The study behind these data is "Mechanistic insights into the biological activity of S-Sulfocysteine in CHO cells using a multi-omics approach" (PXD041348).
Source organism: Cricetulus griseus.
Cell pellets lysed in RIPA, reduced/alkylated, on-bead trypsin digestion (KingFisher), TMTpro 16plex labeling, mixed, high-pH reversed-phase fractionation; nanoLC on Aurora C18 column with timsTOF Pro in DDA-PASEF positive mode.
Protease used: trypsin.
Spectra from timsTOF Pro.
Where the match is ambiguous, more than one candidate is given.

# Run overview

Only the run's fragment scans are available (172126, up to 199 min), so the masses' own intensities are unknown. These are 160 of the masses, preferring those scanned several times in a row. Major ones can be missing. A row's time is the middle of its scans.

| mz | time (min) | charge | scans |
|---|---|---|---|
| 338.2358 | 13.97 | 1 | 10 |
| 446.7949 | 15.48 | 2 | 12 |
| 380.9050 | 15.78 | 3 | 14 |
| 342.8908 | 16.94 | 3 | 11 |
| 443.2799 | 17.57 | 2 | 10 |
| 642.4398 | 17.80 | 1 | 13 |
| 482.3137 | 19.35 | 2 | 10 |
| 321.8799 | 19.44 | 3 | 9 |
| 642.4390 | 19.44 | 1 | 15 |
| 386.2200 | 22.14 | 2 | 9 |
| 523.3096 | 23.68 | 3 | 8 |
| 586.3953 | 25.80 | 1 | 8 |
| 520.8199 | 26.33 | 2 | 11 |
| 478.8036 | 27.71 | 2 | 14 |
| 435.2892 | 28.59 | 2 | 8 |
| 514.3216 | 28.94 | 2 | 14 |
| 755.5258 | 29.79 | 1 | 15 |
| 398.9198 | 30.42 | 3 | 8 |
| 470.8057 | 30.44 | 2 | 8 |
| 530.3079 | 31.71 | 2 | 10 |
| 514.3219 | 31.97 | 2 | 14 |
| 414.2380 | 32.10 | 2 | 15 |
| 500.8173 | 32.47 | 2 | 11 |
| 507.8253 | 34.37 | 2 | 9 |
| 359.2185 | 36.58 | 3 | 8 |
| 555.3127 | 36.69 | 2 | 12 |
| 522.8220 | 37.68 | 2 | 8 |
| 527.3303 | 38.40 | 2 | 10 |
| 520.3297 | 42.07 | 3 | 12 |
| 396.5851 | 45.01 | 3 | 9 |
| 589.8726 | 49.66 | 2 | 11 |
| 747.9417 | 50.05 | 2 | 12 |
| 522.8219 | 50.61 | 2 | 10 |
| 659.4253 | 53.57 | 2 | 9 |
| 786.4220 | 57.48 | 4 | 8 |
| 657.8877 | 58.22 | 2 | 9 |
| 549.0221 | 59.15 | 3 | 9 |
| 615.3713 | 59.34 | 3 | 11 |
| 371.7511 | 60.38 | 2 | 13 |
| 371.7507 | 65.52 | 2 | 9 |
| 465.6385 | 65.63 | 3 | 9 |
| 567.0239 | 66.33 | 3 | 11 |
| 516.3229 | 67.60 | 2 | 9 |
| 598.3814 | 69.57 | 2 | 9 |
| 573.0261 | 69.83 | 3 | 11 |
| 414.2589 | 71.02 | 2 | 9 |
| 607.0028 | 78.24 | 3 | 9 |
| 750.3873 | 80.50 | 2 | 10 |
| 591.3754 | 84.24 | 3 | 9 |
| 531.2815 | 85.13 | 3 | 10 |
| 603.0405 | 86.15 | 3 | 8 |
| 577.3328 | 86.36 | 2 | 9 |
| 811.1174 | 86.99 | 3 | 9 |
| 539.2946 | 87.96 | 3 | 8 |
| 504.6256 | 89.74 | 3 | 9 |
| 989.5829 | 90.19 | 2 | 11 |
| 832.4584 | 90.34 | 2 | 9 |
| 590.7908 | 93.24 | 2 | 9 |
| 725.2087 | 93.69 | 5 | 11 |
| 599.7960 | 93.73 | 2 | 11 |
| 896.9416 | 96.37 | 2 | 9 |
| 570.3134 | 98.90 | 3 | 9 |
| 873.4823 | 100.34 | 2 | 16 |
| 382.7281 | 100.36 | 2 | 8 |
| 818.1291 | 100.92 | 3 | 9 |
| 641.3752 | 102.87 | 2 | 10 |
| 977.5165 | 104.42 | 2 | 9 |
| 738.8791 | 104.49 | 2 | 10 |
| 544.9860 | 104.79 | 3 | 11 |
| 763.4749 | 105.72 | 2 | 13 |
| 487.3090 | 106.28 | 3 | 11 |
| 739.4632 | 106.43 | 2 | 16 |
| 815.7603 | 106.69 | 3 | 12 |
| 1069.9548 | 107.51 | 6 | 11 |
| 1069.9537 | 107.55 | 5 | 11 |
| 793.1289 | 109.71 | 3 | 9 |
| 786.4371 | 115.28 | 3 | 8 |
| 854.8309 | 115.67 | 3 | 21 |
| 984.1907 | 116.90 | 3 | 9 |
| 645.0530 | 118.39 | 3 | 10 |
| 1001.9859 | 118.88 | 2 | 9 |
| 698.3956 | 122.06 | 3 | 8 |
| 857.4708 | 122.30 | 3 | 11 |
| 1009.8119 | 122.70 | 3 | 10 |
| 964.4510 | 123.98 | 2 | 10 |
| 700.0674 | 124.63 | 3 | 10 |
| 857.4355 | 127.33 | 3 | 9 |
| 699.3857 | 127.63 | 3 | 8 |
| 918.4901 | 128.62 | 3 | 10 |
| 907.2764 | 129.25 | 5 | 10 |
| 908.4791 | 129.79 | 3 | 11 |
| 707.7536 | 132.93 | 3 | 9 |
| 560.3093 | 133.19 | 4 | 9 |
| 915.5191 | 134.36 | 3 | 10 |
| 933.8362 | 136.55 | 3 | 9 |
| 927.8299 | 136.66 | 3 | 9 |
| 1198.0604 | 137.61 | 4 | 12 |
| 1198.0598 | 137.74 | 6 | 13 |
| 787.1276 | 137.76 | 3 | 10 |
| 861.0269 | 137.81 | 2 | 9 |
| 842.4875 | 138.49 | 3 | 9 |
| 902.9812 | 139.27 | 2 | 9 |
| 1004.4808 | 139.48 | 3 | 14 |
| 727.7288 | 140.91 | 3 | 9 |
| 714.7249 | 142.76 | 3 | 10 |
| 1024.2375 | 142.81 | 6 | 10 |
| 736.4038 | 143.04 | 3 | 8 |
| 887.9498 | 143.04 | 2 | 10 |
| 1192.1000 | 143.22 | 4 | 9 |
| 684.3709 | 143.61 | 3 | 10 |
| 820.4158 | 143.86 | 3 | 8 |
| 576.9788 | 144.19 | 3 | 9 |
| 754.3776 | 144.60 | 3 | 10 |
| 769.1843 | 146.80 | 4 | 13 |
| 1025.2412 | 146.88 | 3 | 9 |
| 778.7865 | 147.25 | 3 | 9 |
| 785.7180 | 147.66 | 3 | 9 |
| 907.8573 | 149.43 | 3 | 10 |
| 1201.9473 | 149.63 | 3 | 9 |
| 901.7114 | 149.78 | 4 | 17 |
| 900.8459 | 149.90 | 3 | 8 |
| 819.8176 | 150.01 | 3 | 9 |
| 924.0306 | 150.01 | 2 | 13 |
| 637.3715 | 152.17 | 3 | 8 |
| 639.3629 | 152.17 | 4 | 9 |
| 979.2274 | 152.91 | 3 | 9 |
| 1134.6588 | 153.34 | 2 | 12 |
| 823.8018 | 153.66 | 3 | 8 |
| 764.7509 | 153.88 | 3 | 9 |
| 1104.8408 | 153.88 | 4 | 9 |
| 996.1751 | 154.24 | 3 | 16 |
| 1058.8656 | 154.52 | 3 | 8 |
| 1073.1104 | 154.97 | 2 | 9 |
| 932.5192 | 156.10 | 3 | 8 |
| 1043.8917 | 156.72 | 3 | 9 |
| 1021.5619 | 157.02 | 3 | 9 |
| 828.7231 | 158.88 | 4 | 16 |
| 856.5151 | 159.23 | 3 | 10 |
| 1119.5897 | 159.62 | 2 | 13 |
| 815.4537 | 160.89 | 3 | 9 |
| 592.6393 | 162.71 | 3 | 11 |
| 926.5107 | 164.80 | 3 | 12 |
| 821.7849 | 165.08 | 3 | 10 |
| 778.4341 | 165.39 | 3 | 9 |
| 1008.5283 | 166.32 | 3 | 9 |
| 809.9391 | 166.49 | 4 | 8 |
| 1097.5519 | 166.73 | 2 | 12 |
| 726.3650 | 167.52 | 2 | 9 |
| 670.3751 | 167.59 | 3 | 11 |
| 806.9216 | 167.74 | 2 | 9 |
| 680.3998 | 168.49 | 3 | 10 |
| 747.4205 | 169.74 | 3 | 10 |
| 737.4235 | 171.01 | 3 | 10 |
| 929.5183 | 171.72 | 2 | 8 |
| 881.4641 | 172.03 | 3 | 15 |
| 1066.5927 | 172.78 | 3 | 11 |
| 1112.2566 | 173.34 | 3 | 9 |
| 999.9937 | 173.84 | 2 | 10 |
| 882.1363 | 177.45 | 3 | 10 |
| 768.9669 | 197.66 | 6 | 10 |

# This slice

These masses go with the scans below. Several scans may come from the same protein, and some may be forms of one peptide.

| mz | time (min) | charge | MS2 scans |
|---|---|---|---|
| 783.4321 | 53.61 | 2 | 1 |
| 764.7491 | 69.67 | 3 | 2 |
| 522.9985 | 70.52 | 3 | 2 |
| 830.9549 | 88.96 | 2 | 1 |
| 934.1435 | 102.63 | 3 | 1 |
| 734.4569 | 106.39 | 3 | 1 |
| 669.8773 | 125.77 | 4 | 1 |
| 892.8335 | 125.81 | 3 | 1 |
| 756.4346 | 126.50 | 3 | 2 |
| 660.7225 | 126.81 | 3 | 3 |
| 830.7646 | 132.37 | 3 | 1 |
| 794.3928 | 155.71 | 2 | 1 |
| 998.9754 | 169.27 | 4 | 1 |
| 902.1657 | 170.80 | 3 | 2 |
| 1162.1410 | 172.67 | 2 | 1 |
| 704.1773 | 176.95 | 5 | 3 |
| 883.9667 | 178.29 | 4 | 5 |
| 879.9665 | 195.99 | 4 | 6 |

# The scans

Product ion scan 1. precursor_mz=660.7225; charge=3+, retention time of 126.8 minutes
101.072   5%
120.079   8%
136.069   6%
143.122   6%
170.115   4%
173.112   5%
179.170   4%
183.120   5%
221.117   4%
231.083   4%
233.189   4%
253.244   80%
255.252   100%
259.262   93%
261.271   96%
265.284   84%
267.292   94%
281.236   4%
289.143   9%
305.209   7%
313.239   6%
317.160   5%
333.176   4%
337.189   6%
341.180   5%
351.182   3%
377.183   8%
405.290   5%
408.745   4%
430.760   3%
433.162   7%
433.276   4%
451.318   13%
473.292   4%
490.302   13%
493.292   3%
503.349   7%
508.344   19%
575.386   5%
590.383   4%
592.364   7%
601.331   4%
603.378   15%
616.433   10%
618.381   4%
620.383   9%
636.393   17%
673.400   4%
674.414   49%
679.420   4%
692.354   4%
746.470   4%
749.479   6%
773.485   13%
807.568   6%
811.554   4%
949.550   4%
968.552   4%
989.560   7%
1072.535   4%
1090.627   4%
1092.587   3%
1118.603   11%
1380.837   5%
Peptide candidates:
1. [TMTpro]-QGLAVTDEILQGK[TMTpro], probability 99%
Protein: polynucleotide adenylyltransferase (Papolg, A0A9J7EZN7)
Interpreted peaks:
101.072 → immonium Q
433.276 → b1
451.318 → y1
490.302 → b2
508.344 → y2
575.386 → a3
603.378 → b3
636.393 → y3
674.414 → b4
749.479 → y4
773.485 → b5
989.560 → b7
1118.603 → b8

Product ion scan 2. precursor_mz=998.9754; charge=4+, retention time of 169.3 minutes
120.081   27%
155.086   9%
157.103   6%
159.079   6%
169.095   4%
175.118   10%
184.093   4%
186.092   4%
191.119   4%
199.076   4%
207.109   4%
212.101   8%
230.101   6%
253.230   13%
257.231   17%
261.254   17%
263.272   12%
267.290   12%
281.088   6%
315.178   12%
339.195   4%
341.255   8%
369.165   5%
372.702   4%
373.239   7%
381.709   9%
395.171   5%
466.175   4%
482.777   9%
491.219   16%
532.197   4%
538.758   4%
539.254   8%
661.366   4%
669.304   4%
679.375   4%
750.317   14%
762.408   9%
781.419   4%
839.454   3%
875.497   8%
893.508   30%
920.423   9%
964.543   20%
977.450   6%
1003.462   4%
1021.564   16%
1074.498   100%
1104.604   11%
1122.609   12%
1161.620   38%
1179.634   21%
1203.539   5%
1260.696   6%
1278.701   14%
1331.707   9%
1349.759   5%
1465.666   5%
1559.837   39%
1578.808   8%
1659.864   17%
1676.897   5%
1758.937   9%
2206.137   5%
Peptide candidates:
1. [TMTpro]-LC[Carbamidomethyl]TTLAGTGVANDVVC[Carbamidomethyl]SFAESAFNEPGGLC[Carbamidomethyl]VGDSGR, probability 90%
Protein: NHL repeat-containing protein 2 (Nhlrc2, A0A8C2QI68)
Interpreted peaks:
120.081 → immonium F
175.118 → y1
212.101 → PGG internal
466.175 → C[Carbamidomethyl]SFA internal
491.219 → y5
661.366 → b3-H2O
679.375 → b3
750.317 → y7
762.408 → b4-H2O
875.497 → b5-H2O
893.508 → b5
920.423 → y9
964.543 → b6
977.450 → y10
1021.564 → b7
1074.498 → y11
1104.604 → b8-H2O
1122.609 → b8
1161.620 → b9-H2O
1179.634 → b9
1203.539 → y12
1260.696 → b10-H2O
1278.701 → b10
1578.808 → b13
1659.864 → b14-H2O
1758.937 → b15-H2O

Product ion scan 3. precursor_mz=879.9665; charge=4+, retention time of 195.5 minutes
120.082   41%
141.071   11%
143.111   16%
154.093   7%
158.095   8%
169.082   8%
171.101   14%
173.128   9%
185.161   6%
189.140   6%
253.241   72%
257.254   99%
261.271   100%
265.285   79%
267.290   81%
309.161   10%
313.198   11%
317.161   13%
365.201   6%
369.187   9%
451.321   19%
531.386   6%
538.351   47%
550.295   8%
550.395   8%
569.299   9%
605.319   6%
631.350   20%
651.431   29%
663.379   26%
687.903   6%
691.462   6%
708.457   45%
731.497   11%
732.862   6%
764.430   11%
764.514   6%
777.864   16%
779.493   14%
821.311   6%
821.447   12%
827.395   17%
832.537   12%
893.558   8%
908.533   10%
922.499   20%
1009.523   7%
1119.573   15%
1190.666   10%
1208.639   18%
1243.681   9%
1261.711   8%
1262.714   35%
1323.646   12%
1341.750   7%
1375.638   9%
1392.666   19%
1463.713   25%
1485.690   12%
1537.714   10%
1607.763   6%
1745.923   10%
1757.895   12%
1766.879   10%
Peptide candidates:
1. [TMTpro]-MNITK[TMTpro]GGLVLFSANSNSSC[Carbamidomethyl]M[Oxidation]ELSK[TMTpro], probability 90%
Protein: Phosphoribosyl pyrophosphate synthase-associated protein 2 (Prpsap2, A0A8C2LN31)
Interpreted peaks:
120.082 → immonium F
451.321 → y1
538.351 → y2
550.295 → b2
651.431 → y3
663.379 → b3
764.430 → b4
1375.638 → y9
Probably co-isolated: [TMTpro]-LISLTDENALAGNEELTVK[TMTpro], charge 3, m/z 880.16; its peaks: b4 731.497, y4 764.514, b5 832.537, y5 893.558, b14 1745.923

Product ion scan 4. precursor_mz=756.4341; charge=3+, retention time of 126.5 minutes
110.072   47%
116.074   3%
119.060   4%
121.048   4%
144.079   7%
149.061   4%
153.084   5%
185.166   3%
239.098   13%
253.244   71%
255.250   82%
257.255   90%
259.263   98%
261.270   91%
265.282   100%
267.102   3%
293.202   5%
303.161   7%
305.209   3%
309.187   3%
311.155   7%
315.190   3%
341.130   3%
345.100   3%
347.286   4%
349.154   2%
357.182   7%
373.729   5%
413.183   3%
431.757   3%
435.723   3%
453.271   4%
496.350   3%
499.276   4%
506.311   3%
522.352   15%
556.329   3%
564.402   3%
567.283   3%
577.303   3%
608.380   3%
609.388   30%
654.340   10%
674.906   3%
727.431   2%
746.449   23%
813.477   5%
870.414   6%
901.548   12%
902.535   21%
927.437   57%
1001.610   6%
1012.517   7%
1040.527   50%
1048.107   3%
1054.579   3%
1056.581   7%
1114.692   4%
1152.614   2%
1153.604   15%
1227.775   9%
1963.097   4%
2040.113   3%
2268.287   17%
Peptide candidates:
1. [TMTpro]-FSDTDGLLIVGVHSAK[TMTpro], probability 99%
Protein: NHL repeat-containing protein 2 (Nhlrc2, A0A8C2QI68)
Interpreted peaks:
110.072 → immonium H
373.729 → y4++
522.352 → y2
609.388 → y3
654.340 → b3
746.449 → y4
870.414 → b5
902.535 → y6
927.437 → b6
1001.610 → y7
1040.527 → b7
1114.692 → y8
1153.604 → b8
1227.775 → y9

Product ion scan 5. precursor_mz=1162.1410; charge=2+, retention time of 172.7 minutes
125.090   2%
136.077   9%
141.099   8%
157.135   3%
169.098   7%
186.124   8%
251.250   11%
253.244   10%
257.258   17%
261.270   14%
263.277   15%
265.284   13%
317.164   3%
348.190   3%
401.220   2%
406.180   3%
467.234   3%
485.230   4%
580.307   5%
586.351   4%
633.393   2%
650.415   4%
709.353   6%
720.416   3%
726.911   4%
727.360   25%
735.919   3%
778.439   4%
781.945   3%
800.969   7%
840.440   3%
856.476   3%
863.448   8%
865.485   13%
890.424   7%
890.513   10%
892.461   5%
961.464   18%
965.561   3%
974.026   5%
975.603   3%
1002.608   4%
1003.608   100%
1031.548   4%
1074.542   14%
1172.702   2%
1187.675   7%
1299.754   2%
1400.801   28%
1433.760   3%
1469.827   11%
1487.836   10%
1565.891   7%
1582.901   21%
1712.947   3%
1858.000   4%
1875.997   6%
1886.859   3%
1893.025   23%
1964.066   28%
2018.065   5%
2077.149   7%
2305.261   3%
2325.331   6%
Peptide candidates:
1. [TMTpro]-GASLSGLLPAQTSLEYALLD, probability 99%
Protein: NHL repeat-containing protein 2 (Nhlrc2, A0A8C2QI68)
Interpreted peaks:
136.077 → immonium Y
169.098 → PA internal
348.190 → YAL internal
633.393 → b4
720.416 → b5
890.513 → b7
1003.608 → b8
1299.754 → b11
1400.801 → b12
1433.760 → y13
1469.827 → b13-H2O
1487.836 → b13
1582.901 → b14-H2O
1712.947 → b15-NH3
1875.997 → b16-NH3
1893.025 → b16
1964.066 → b17
2077.149 → b18

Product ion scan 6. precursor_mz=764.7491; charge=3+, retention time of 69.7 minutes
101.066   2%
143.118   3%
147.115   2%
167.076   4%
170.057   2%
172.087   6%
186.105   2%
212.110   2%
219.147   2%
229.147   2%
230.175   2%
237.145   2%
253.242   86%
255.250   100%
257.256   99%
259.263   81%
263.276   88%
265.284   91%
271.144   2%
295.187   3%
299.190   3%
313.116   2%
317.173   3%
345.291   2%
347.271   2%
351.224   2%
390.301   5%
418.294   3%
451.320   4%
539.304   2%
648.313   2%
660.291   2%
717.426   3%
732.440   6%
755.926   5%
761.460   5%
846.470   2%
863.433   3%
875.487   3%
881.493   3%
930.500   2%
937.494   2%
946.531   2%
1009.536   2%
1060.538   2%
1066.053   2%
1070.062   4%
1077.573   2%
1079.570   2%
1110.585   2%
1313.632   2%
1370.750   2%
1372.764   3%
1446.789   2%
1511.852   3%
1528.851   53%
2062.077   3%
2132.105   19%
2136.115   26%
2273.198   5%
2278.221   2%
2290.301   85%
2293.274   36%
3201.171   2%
Peptide candidates:
1. [TMTpro]-NGQIEC[Carbamidomethyl]SIGGPNPGRK[TMTpro], probability 50%
2. another sequence or form, probability 50%
Protein: NHL repeat-containing protein 2 (Nhlrc2, A0A8C2QI68), if the peptide is right
Interpreted peaks:
451.320 → y1
717.426 → b4
846.470 → b5
937.494 → y15++
1446.789 → y11

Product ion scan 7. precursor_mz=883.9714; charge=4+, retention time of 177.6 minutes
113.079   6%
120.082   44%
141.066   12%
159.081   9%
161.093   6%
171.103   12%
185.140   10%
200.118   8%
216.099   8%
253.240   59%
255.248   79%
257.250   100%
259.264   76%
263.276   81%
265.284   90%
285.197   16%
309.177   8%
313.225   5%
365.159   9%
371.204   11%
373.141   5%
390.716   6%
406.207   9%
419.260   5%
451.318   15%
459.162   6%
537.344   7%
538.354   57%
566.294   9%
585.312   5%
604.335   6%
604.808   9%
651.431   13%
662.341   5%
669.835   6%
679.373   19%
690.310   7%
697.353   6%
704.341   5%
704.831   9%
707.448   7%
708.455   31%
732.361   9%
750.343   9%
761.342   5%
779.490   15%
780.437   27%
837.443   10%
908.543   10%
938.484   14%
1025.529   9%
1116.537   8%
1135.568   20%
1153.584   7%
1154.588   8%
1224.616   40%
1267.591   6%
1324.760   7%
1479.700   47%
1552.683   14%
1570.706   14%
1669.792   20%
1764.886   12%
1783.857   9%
Against scan 3, the neutral mass is about 16.02 Da heavier. Recurring here: scan 3's y1, y2 and y3. Shifted by that mass: that scan's b4 to 780.437.
Peptide candidates:
1. [TMTpro]-M[Oxidation]NITK[TMTpro]GGLVLFSANSNSSC[Carbamidomethyl]M[Oxidation]ELSK[TMTpro], probability 90%
Protein: Phosphoribosyl pyrophosphate synthase-associated protein 2 (Prpsap2, A0A8C2LN31)
Interpreted peaks:
120.082 → immonium F
451.318 → y1
538.354 → y2
566.294 → b2
651.431 → y3
662.341 → b3-NH3
679.373 → b3
780.437 → b4

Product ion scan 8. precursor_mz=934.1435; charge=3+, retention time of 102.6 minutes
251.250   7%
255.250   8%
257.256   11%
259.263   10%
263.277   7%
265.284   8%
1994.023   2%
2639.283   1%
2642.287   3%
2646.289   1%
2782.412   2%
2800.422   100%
Peptide candidates:
1. [TMTpro]-C[Carbamidomethyl]SSPAPGPGK[TMTpro]EWEEYTQIR, probability 60%
2. another sequence or form, probability 40%
Protein: protein-histidine N-methyltransferase (Setd3, G3HIW3), if the peptide is right
Interpreted peaks:
1994.023 → y14
2800.422 → prec

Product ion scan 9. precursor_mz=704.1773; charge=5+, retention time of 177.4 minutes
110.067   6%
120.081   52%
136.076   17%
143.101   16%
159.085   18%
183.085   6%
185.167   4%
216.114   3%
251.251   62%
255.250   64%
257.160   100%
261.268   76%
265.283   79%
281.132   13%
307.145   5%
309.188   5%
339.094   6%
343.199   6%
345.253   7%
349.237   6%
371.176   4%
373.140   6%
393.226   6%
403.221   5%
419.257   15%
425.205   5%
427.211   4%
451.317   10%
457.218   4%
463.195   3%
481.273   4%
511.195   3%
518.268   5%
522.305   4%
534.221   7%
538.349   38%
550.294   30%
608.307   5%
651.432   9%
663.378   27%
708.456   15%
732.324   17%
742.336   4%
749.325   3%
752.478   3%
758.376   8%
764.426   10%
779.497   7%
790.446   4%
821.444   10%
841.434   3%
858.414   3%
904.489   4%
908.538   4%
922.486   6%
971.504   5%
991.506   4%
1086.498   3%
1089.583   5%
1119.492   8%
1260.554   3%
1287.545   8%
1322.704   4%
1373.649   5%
Same neutral mass as scan 3, at another charge, but 18 min earlier. Recurring here: that scan's b2, b3, b4, y1, y2 and y3.
Peptide candidates:
1. [TMTpro]-MNITK[TMTpro]GGLVLFSANSNSSC[Carbamidomethyl]M[Oxidation]ELSK[TMTpro], probability 90%
Protein: Phosphoribosyl pyrophosphate synthase-associated protein 2 (Prpsap2, A0A8C2LN31)
Interpreted peaks:
120.081 → immonium F
451.317 → y1
522.305 → a2
538.349 → y2
550.294 → b2
651.432 → y3
663.378 → b3
764.426 → b4

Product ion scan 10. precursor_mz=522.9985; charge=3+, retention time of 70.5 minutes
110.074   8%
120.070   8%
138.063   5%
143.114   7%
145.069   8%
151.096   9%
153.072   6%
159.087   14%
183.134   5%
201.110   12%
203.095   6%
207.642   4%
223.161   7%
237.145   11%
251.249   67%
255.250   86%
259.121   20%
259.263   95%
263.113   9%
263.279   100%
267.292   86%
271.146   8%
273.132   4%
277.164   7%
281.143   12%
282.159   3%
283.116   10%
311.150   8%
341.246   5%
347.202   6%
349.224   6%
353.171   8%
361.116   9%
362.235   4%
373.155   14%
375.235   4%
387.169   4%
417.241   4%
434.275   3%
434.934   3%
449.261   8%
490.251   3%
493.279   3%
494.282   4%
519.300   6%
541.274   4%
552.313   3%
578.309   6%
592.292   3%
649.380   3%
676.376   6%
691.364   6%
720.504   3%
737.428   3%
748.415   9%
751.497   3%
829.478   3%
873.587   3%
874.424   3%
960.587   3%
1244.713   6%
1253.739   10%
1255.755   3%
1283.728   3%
Peptide candidates:
1. [TMTpro]-SGEVAVLK[TMTpro]R, probability 90%
Protein: ADP-ribose glycohydrolase OARD1 (Oard1, A0A9J7H7D7)
Interpreted peaks:
578.309 → b3
720.504 → y3
748.415 → b5
829.478 → b6-H2O
873.587 → y5-NH3

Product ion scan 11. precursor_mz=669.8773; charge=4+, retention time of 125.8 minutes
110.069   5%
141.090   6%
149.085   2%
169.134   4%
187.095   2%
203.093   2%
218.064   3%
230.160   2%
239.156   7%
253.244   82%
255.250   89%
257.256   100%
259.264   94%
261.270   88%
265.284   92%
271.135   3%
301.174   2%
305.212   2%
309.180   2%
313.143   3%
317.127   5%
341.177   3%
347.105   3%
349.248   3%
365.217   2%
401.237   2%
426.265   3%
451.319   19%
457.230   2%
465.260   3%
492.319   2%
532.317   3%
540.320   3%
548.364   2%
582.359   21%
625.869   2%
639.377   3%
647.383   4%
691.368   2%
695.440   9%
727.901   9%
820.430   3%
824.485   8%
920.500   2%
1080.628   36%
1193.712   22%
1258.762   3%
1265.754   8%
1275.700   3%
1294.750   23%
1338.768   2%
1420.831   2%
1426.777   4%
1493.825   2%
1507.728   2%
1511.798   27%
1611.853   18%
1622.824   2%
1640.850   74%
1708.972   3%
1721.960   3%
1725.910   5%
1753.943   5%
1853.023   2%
Peptide candidates:
1. [TMTpro]-NK[TMTpro]NDLTC[Carbamidomethyl]GEIVELMK[TMTpro], probability 99%
Protein: Caspase-3 (CASP 3, C4PFX6)
Interpreted peaks:
305.212 → cleaved tag
451.319 → y1
582.359 → y2
639.377 → b6-NH3++
695.440 → y3
727.901 → b7++
824.485 → y4
1080.628 → b4
1193.712 → b5
1294.750 → b6
1511.798 → b8
1622.824 → b9-H2O
1640.850 → b9
1753.943 → b10
1853.023 → b11

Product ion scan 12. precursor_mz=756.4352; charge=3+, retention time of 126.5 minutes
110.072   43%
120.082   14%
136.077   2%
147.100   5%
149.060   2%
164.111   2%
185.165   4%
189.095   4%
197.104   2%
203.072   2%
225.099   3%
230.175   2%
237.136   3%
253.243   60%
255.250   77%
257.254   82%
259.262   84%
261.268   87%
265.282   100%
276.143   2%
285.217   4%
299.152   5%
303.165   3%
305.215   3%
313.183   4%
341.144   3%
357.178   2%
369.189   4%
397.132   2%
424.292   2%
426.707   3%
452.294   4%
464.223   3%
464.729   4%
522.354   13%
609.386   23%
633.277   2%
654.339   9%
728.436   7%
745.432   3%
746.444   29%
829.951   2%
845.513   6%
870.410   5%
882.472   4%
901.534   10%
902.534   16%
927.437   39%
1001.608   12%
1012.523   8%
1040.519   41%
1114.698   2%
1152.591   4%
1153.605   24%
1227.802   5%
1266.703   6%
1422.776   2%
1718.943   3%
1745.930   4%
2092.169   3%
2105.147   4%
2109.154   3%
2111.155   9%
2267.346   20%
The same precursor as scan 4 and at about the same time. The peaks in common include scan 4's b6, b7, b8, y2, y3, y4, y6 and y7.
Peptide candidates:
1. [TMTpro]-FSDTDGLLIVGVHSAK[TMTpro], probability 99%
Protein: NHL repeat-containing protein 2 (Nhlrc2, A0A8C2QI68)
Interpreted peaks:
110.072 → immonium H
120.082 → immonium F
305.215 → cleaved tag
522.354 → y2
609.386 → y3
654.339 → b3
728.436 → y4-H2O
746.444 → y4
829.951 → b13++
845.513 → y5
870.410 → b5
902.534 → y6
927.437 → b6
1001.608 → y7
1012.523 → a7
1040.519 → b7
1153.605 → b8
1422.776 → b11
1745.930 → b14

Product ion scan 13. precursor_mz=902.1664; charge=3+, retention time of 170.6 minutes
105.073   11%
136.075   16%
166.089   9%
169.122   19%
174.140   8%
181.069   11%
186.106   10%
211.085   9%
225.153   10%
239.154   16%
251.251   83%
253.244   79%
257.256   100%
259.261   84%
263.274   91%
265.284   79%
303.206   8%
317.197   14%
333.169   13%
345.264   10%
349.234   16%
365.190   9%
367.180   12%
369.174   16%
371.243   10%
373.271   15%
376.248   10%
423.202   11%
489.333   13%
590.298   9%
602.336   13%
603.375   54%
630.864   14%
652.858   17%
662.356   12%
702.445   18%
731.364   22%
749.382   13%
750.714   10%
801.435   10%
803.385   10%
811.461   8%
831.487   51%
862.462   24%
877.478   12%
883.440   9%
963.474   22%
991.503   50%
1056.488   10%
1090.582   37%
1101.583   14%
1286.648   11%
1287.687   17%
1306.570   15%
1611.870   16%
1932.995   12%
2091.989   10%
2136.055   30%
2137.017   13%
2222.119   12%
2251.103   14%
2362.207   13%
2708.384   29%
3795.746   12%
Peptide candidates:
1. [TMTpro]-EMPSLEVITLSVNSVSTLEPVR, probability 90%
Protein: Cilia- and flagella-associated protein 410 (Cfap410, A0A3L7IG56)
Interpreted peaks:
371.243 → y3
662.356 → b3
731.364 → b4-H2O
749.382 → b4
801.435 → y7
862.462 → b5
991.503 → b6
1090.582 → b7
1101.583 → y10
1287.687 → y12

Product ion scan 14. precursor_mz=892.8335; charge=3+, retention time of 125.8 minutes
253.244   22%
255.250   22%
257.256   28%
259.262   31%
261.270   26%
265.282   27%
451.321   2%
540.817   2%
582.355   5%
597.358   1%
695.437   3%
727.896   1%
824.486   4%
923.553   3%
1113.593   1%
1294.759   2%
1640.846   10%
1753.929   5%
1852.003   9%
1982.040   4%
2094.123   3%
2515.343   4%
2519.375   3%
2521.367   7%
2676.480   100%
The same neutral mass as scan 11, at another charge and at about the same time. Shared peaks include scan 11's b6, b7++, b9, b10, y1, y2, y3 and y4.
Peptide candidates:
1. [TMTpro]-NK[TMTpro]NDLTC[Carbamidomethyl]GEIVELMK[TMTpro], probability 90%
Protein: Caspase-3 (CASP 3, C4PFX6)
Interpreted peaks:
451.321 → y1
540.817 → b4++
582.355 → y2
597.358 → b5++
695.437 → y3
727.896 → b7++
824.486 → y4
923.553 → y5
1113.593 → b14++
1294.759 → b6
1640.846 → b9
1753.929 → b10
1982.040 → b12
2676.480 → prec

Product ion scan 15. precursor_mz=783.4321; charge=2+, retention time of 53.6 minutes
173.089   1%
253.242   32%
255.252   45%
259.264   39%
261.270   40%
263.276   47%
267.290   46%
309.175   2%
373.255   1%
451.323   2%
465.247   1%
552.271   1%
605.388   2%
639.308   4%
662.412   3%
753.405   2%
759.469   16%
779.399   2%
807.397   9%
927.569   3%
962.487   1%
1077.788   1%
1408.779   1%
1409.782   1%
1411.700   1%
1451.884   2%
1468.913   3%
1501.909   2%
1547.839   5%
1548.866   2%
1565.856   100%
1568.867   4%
Peptide candidates:
1. [TMTpro]-C[Carbamidomethyl]SSPAPGPGK[TMTpro], probability 90%
Protein: protein-histidine N-methyltransferase (Setd3, G3HIW3)
Interpreted peaks:
451.323 → y1
465.247 → b1
552.271 → b2
605.388 → y3
639.308 → b3
662.412 → y4
759.469 → y5
779.399 → a5
807.397 → b5
927.569 → y7
1565.856 → prec

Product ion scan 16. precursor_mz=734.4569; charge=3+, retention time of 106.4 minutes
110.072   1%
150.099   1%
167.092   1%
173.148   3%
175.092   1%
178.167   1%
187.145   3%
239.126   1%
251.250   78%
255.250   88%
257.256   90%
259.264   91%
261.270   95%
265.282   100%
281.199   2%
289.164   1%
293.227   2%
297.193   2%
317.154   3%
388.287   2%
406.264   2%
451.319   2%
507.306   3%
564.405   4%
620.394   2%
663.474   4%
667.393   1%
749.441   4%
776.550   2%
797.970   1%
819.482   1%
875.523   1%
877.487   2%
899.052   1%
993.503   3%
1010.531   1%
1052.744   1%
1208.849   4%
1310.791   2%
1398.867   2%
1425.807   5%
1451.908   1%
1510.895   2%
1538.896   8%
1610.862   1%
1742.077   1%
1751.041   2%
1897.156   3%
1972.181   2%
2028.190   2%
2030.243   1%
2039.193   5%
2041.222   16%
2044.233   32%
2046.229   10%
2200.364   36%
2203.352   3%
Peptide candidates:
1. [TMTpro]-TTIEEDK[TMTpro]IVLK[TMTpro], probability 90%
Protein: protein-histidine N-methyltransferase (Setd3, G3HIW3)
Interpreted peaks:
406.264 → b1
451.319 → y1
507.306 → b2
564.405 → y2
620.394 → b3
663.474 → y3
749.441 → b4
776.550 → y4
819.482 → b9++
993.503 → b6
1208.849 → y5
1425.807 → b7
1510.895 → a8
1538.896 → b8
1751.041 → b10

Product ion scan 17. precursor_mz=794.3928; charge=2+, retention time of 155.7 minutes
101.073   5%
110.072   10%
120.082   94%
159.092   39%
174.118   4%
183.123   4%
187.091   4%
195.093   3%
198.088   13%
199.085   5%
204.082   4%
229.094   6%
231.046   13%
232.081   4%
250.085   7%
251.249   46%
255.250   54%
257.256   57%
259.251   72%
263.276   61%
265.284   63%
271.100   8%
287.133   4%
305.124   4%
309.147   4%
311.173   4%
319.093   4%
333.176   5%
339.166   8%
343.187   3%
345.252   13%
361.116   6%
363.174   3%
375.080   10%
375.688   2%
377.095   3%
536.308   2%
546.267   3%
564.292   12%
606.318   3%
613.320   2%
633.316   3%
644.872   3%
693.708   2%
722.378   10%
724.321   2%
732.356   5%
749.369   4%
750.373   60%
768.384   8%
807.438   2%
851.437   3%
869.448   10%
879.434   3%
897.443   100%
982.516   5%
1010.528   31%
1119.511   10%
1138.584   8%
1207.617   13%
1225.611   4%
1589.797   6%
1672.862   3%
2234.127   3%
Peptide candidates:
1. [TMTpro]-DGSWFIQSLC[Carbamidomethyl]A, probability 99%
Protein: Caspase-3 (CASP 3, C4PFX6)
Interpreted peaks:
120.082 → immonium F
159.092 → immonium W
250.085 → y2
363.174 → y3
564.292 → b3
722.378 → a4
732.356 → b4-H2O
750.373 → b4
869.448 → a5
879.434 → b5-H2O
897.443 → b5
1010.528 → b6
1138.584 → b7
1207.617 → b8-H2O
1225.611 → b8

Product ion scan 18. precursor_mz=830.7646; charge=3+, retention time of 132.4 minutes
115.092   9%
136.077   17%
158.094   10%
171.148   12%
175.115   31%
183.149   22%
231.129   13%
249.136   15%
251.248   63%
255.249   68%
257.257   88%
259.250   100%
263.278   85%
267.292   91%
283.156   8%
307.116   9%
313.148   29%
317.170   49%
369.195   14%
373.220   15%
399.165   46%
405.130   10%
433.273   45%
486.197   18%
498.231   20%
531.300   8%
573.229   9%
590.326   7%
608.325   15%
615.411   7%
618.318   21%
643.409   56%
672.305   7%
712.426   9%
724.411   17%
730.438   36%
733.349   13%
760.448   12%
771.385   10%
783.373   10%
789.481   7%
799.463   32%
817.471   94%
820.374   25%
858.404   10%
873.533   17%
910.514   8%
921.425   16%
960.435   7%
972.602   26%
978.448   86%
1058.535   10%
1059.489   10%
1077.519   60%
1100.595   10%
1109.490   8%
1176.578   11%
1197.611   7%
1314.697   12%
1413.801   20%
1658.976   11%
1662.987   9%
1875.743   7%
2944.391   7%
Peptide candidates:
1. [TMTpro]-QPISSPWDVVVGTSDSEVQR, probability 99%
Protein: NHL repeat-containing protein 2 (Nhlrc2, A0A8C2QI68)
Interpreted peaks:
158.094 → y1-NH3
399.165 → PWD internal
433.273 → b1
486.197 → SPWD internal
498.231 → PWDV internal
615.411 → a3
618.318 → y5
643.409 → b3
712.426 → b4-H2O
730.438 → b4
733.349 → y6
789.481 → a5
799.463 → b5-H2O
817.471 → b5
820.374 → y7
921.425 → y8
960.435 → y9-H2O
978.448 → y9
1059.489 → y10-H2O
1077.519 → y10
1100.595 → b7
1176.578 → y11
1197.611 → b8-H2O
1314.697 → b9

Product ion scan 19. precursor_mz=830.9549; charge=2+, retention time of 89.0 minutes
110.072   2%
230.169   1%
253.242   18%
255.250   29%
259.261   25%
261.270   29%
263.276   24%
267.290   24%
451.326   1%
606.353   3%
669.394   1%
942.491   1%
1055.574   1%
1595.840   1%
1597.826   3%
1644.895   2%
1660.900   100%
Peptide candidates: no reliable match

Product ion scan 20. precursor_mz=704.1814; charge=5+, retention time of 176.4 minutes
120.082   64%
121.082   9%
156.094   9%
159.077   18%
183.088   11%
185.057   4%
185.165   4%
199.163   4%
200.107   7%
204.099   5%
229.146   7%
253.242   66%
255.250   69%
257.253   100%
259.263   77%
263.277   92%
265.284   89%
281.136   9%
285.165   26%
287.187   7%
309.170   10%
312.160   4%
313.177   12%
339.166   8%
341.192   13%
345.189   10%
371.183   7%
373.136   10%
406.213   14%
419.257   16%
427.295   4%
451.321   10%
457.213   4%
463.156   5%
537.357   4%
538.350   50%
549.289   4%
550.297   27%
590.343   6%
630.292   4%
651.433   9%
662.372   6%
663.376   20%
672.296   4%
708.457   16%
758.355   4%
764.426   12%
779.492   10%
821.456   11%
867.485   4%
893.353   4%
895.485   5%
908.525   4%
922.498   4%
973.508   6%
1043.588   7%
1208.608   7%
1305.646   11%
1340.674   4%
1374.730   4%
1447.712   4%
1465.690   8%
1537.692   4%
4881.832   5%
The same precursor as scan 9. Shared peaks include that scan's b2, b3, b4, y1, y2 and y3.
Peptide candidates:
1. [TMTpro]-MNITK[TMTpro]GGLVLFSANSNSSC[Carbamidomethyl]M[Oxidation]ELSK[TMTpro], probability 90%
Protein: Phosphoribosyl pyrophosphate synthase-associated protein 2 (Prpsap2, A0A8C2LN31)
Interpreted peaks:
120.082 → immonium F
451.321 → y1
538.350 → y2
550.297 → b2
651.433 → y3
663.376 → b3
764.426 → b4

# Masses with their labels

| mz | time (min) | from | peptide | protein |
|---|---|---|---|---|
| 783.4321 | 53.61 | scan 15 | [TMTpro]-C[Carbamidomethyl]SSPAPGPGK[TMTpro] | Setd3 |
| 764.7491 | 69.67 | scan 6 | [TMTpro]-NGQIEC[Carbamidomethyl]SIGGPNPGRK[TMTpro] (only a guess) | Nhlrc2, if the peptide is right |
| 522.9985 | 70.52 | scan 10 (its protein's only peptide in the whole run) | [TMTpro]-SGEVAVLK[TMTpro]R | Oard1 (rests on one peptide) |
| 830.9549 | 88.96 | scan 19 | unknown | - |
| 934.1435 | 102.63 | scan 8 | [TMTpro]-C[Carbamidomethyl]SSPAPGPGK[TMTpro]EWEEYTQIR (uncertain) | Setd3, if the peptide is right |
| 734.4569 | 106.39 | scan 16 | [TMTpro]-TTIEEDK[TMTpro]IVLK[TMTpro] | Setd3 |
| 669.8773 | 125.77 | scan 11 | [TMTpro]-NK[TMTpro]NDLTC[Carbamidomethyl]GEIVELMK[TMTpro] | CASP 3 |
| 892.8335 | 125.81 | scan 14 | [TMTpro]-NK[TMTpro]NDLTC[Carbamidomethyl]GEIVELMK[TMTpro] | CASP 3 |
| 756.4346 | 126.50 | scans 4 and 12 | [TMTpro]-FSDTDGLLIVGVHSAK[TMTpro] | Nhlrc2 |
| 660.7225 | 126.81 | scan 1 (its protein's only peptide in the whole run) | [TMTpro]-QGLAVTDEILQGK[TMTpro] | Papolg (rests on one peptide) |
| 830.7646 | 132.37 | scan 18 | [TMTpro]-QPISSPWDVVVGTSDSEVQR | Nhlrc2 |
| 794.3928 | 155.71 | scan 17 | [TMTpro]-DGSWFIQSLC[Carbamidomethyl]A | CASP 3 |
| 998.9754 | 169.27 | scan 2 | [TMTpro]-LC[Carbamidomethyl]TTLAGTGVANDVVC[Carbamidomethyl]SFAESAFNEPGGLC[Carbamidomethyl]VGDSGR | Nhlrc2 |
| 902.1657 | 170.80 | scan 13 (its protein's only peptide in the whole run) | [TMTpro]-EMPSLEVITLSVNSVSTLEPVR | Cfap410 (rests on one peptide) |
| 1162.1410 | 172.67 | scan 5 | [TMTpro]-GASLSGLLPAQTSLEYALLD | Nhlrc2 |
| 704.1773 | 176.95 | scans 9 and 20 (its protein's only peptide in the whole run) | [TMTpro]-MNITK[TMTpro]GGLVLFSANSNSSC[Carbamidomethyl]M[Oxidation]ELSK[TMTpro] | Prpsap2 (rests on one peptide) |
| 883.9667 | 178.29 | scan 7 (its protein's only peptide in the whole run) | [TMTpro]-M[Oxidation]NITK[TMTpro]GGLVLFSANSNSSC[Carbamidomethyl]M[Oxidation]ELSK[TMTpro] | Prpsap2 (rests on one peptide) |
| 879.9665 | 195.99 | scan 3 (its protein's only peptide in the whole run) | [TMTpro]-MNITK[TMTpro]GGLVLFSANSNSSC[Carbamidomethyl]M[Oxidation]ELSK[TMTpro] | Prpsap2 (rests on one peptide) |

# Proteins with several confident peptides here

- Scans 2, 4, 5, 12 and 18: 4 peptides of NHL repeat-containing protein 2 (Nhlrc2, A0A8C2QI68). These scans cover residues 8-27, 107-122, 333-352 and 508-543 of its 725 residues. Scan 6 may belong here too.
- Scans 11, 14 and 17: 2 peptides of Caspase-3 (CASP 3, C4PFX6). These scans cover residues 87-101 and 211-221 of its 277 residues.
- Scans 15 and 16: 2 peptides of protein-histidine N-methyltransferase (Setd3, G3HIW3). These scans cover residues 36-45 and 443-453 of its 577 residues. Scan 8 may belong here too.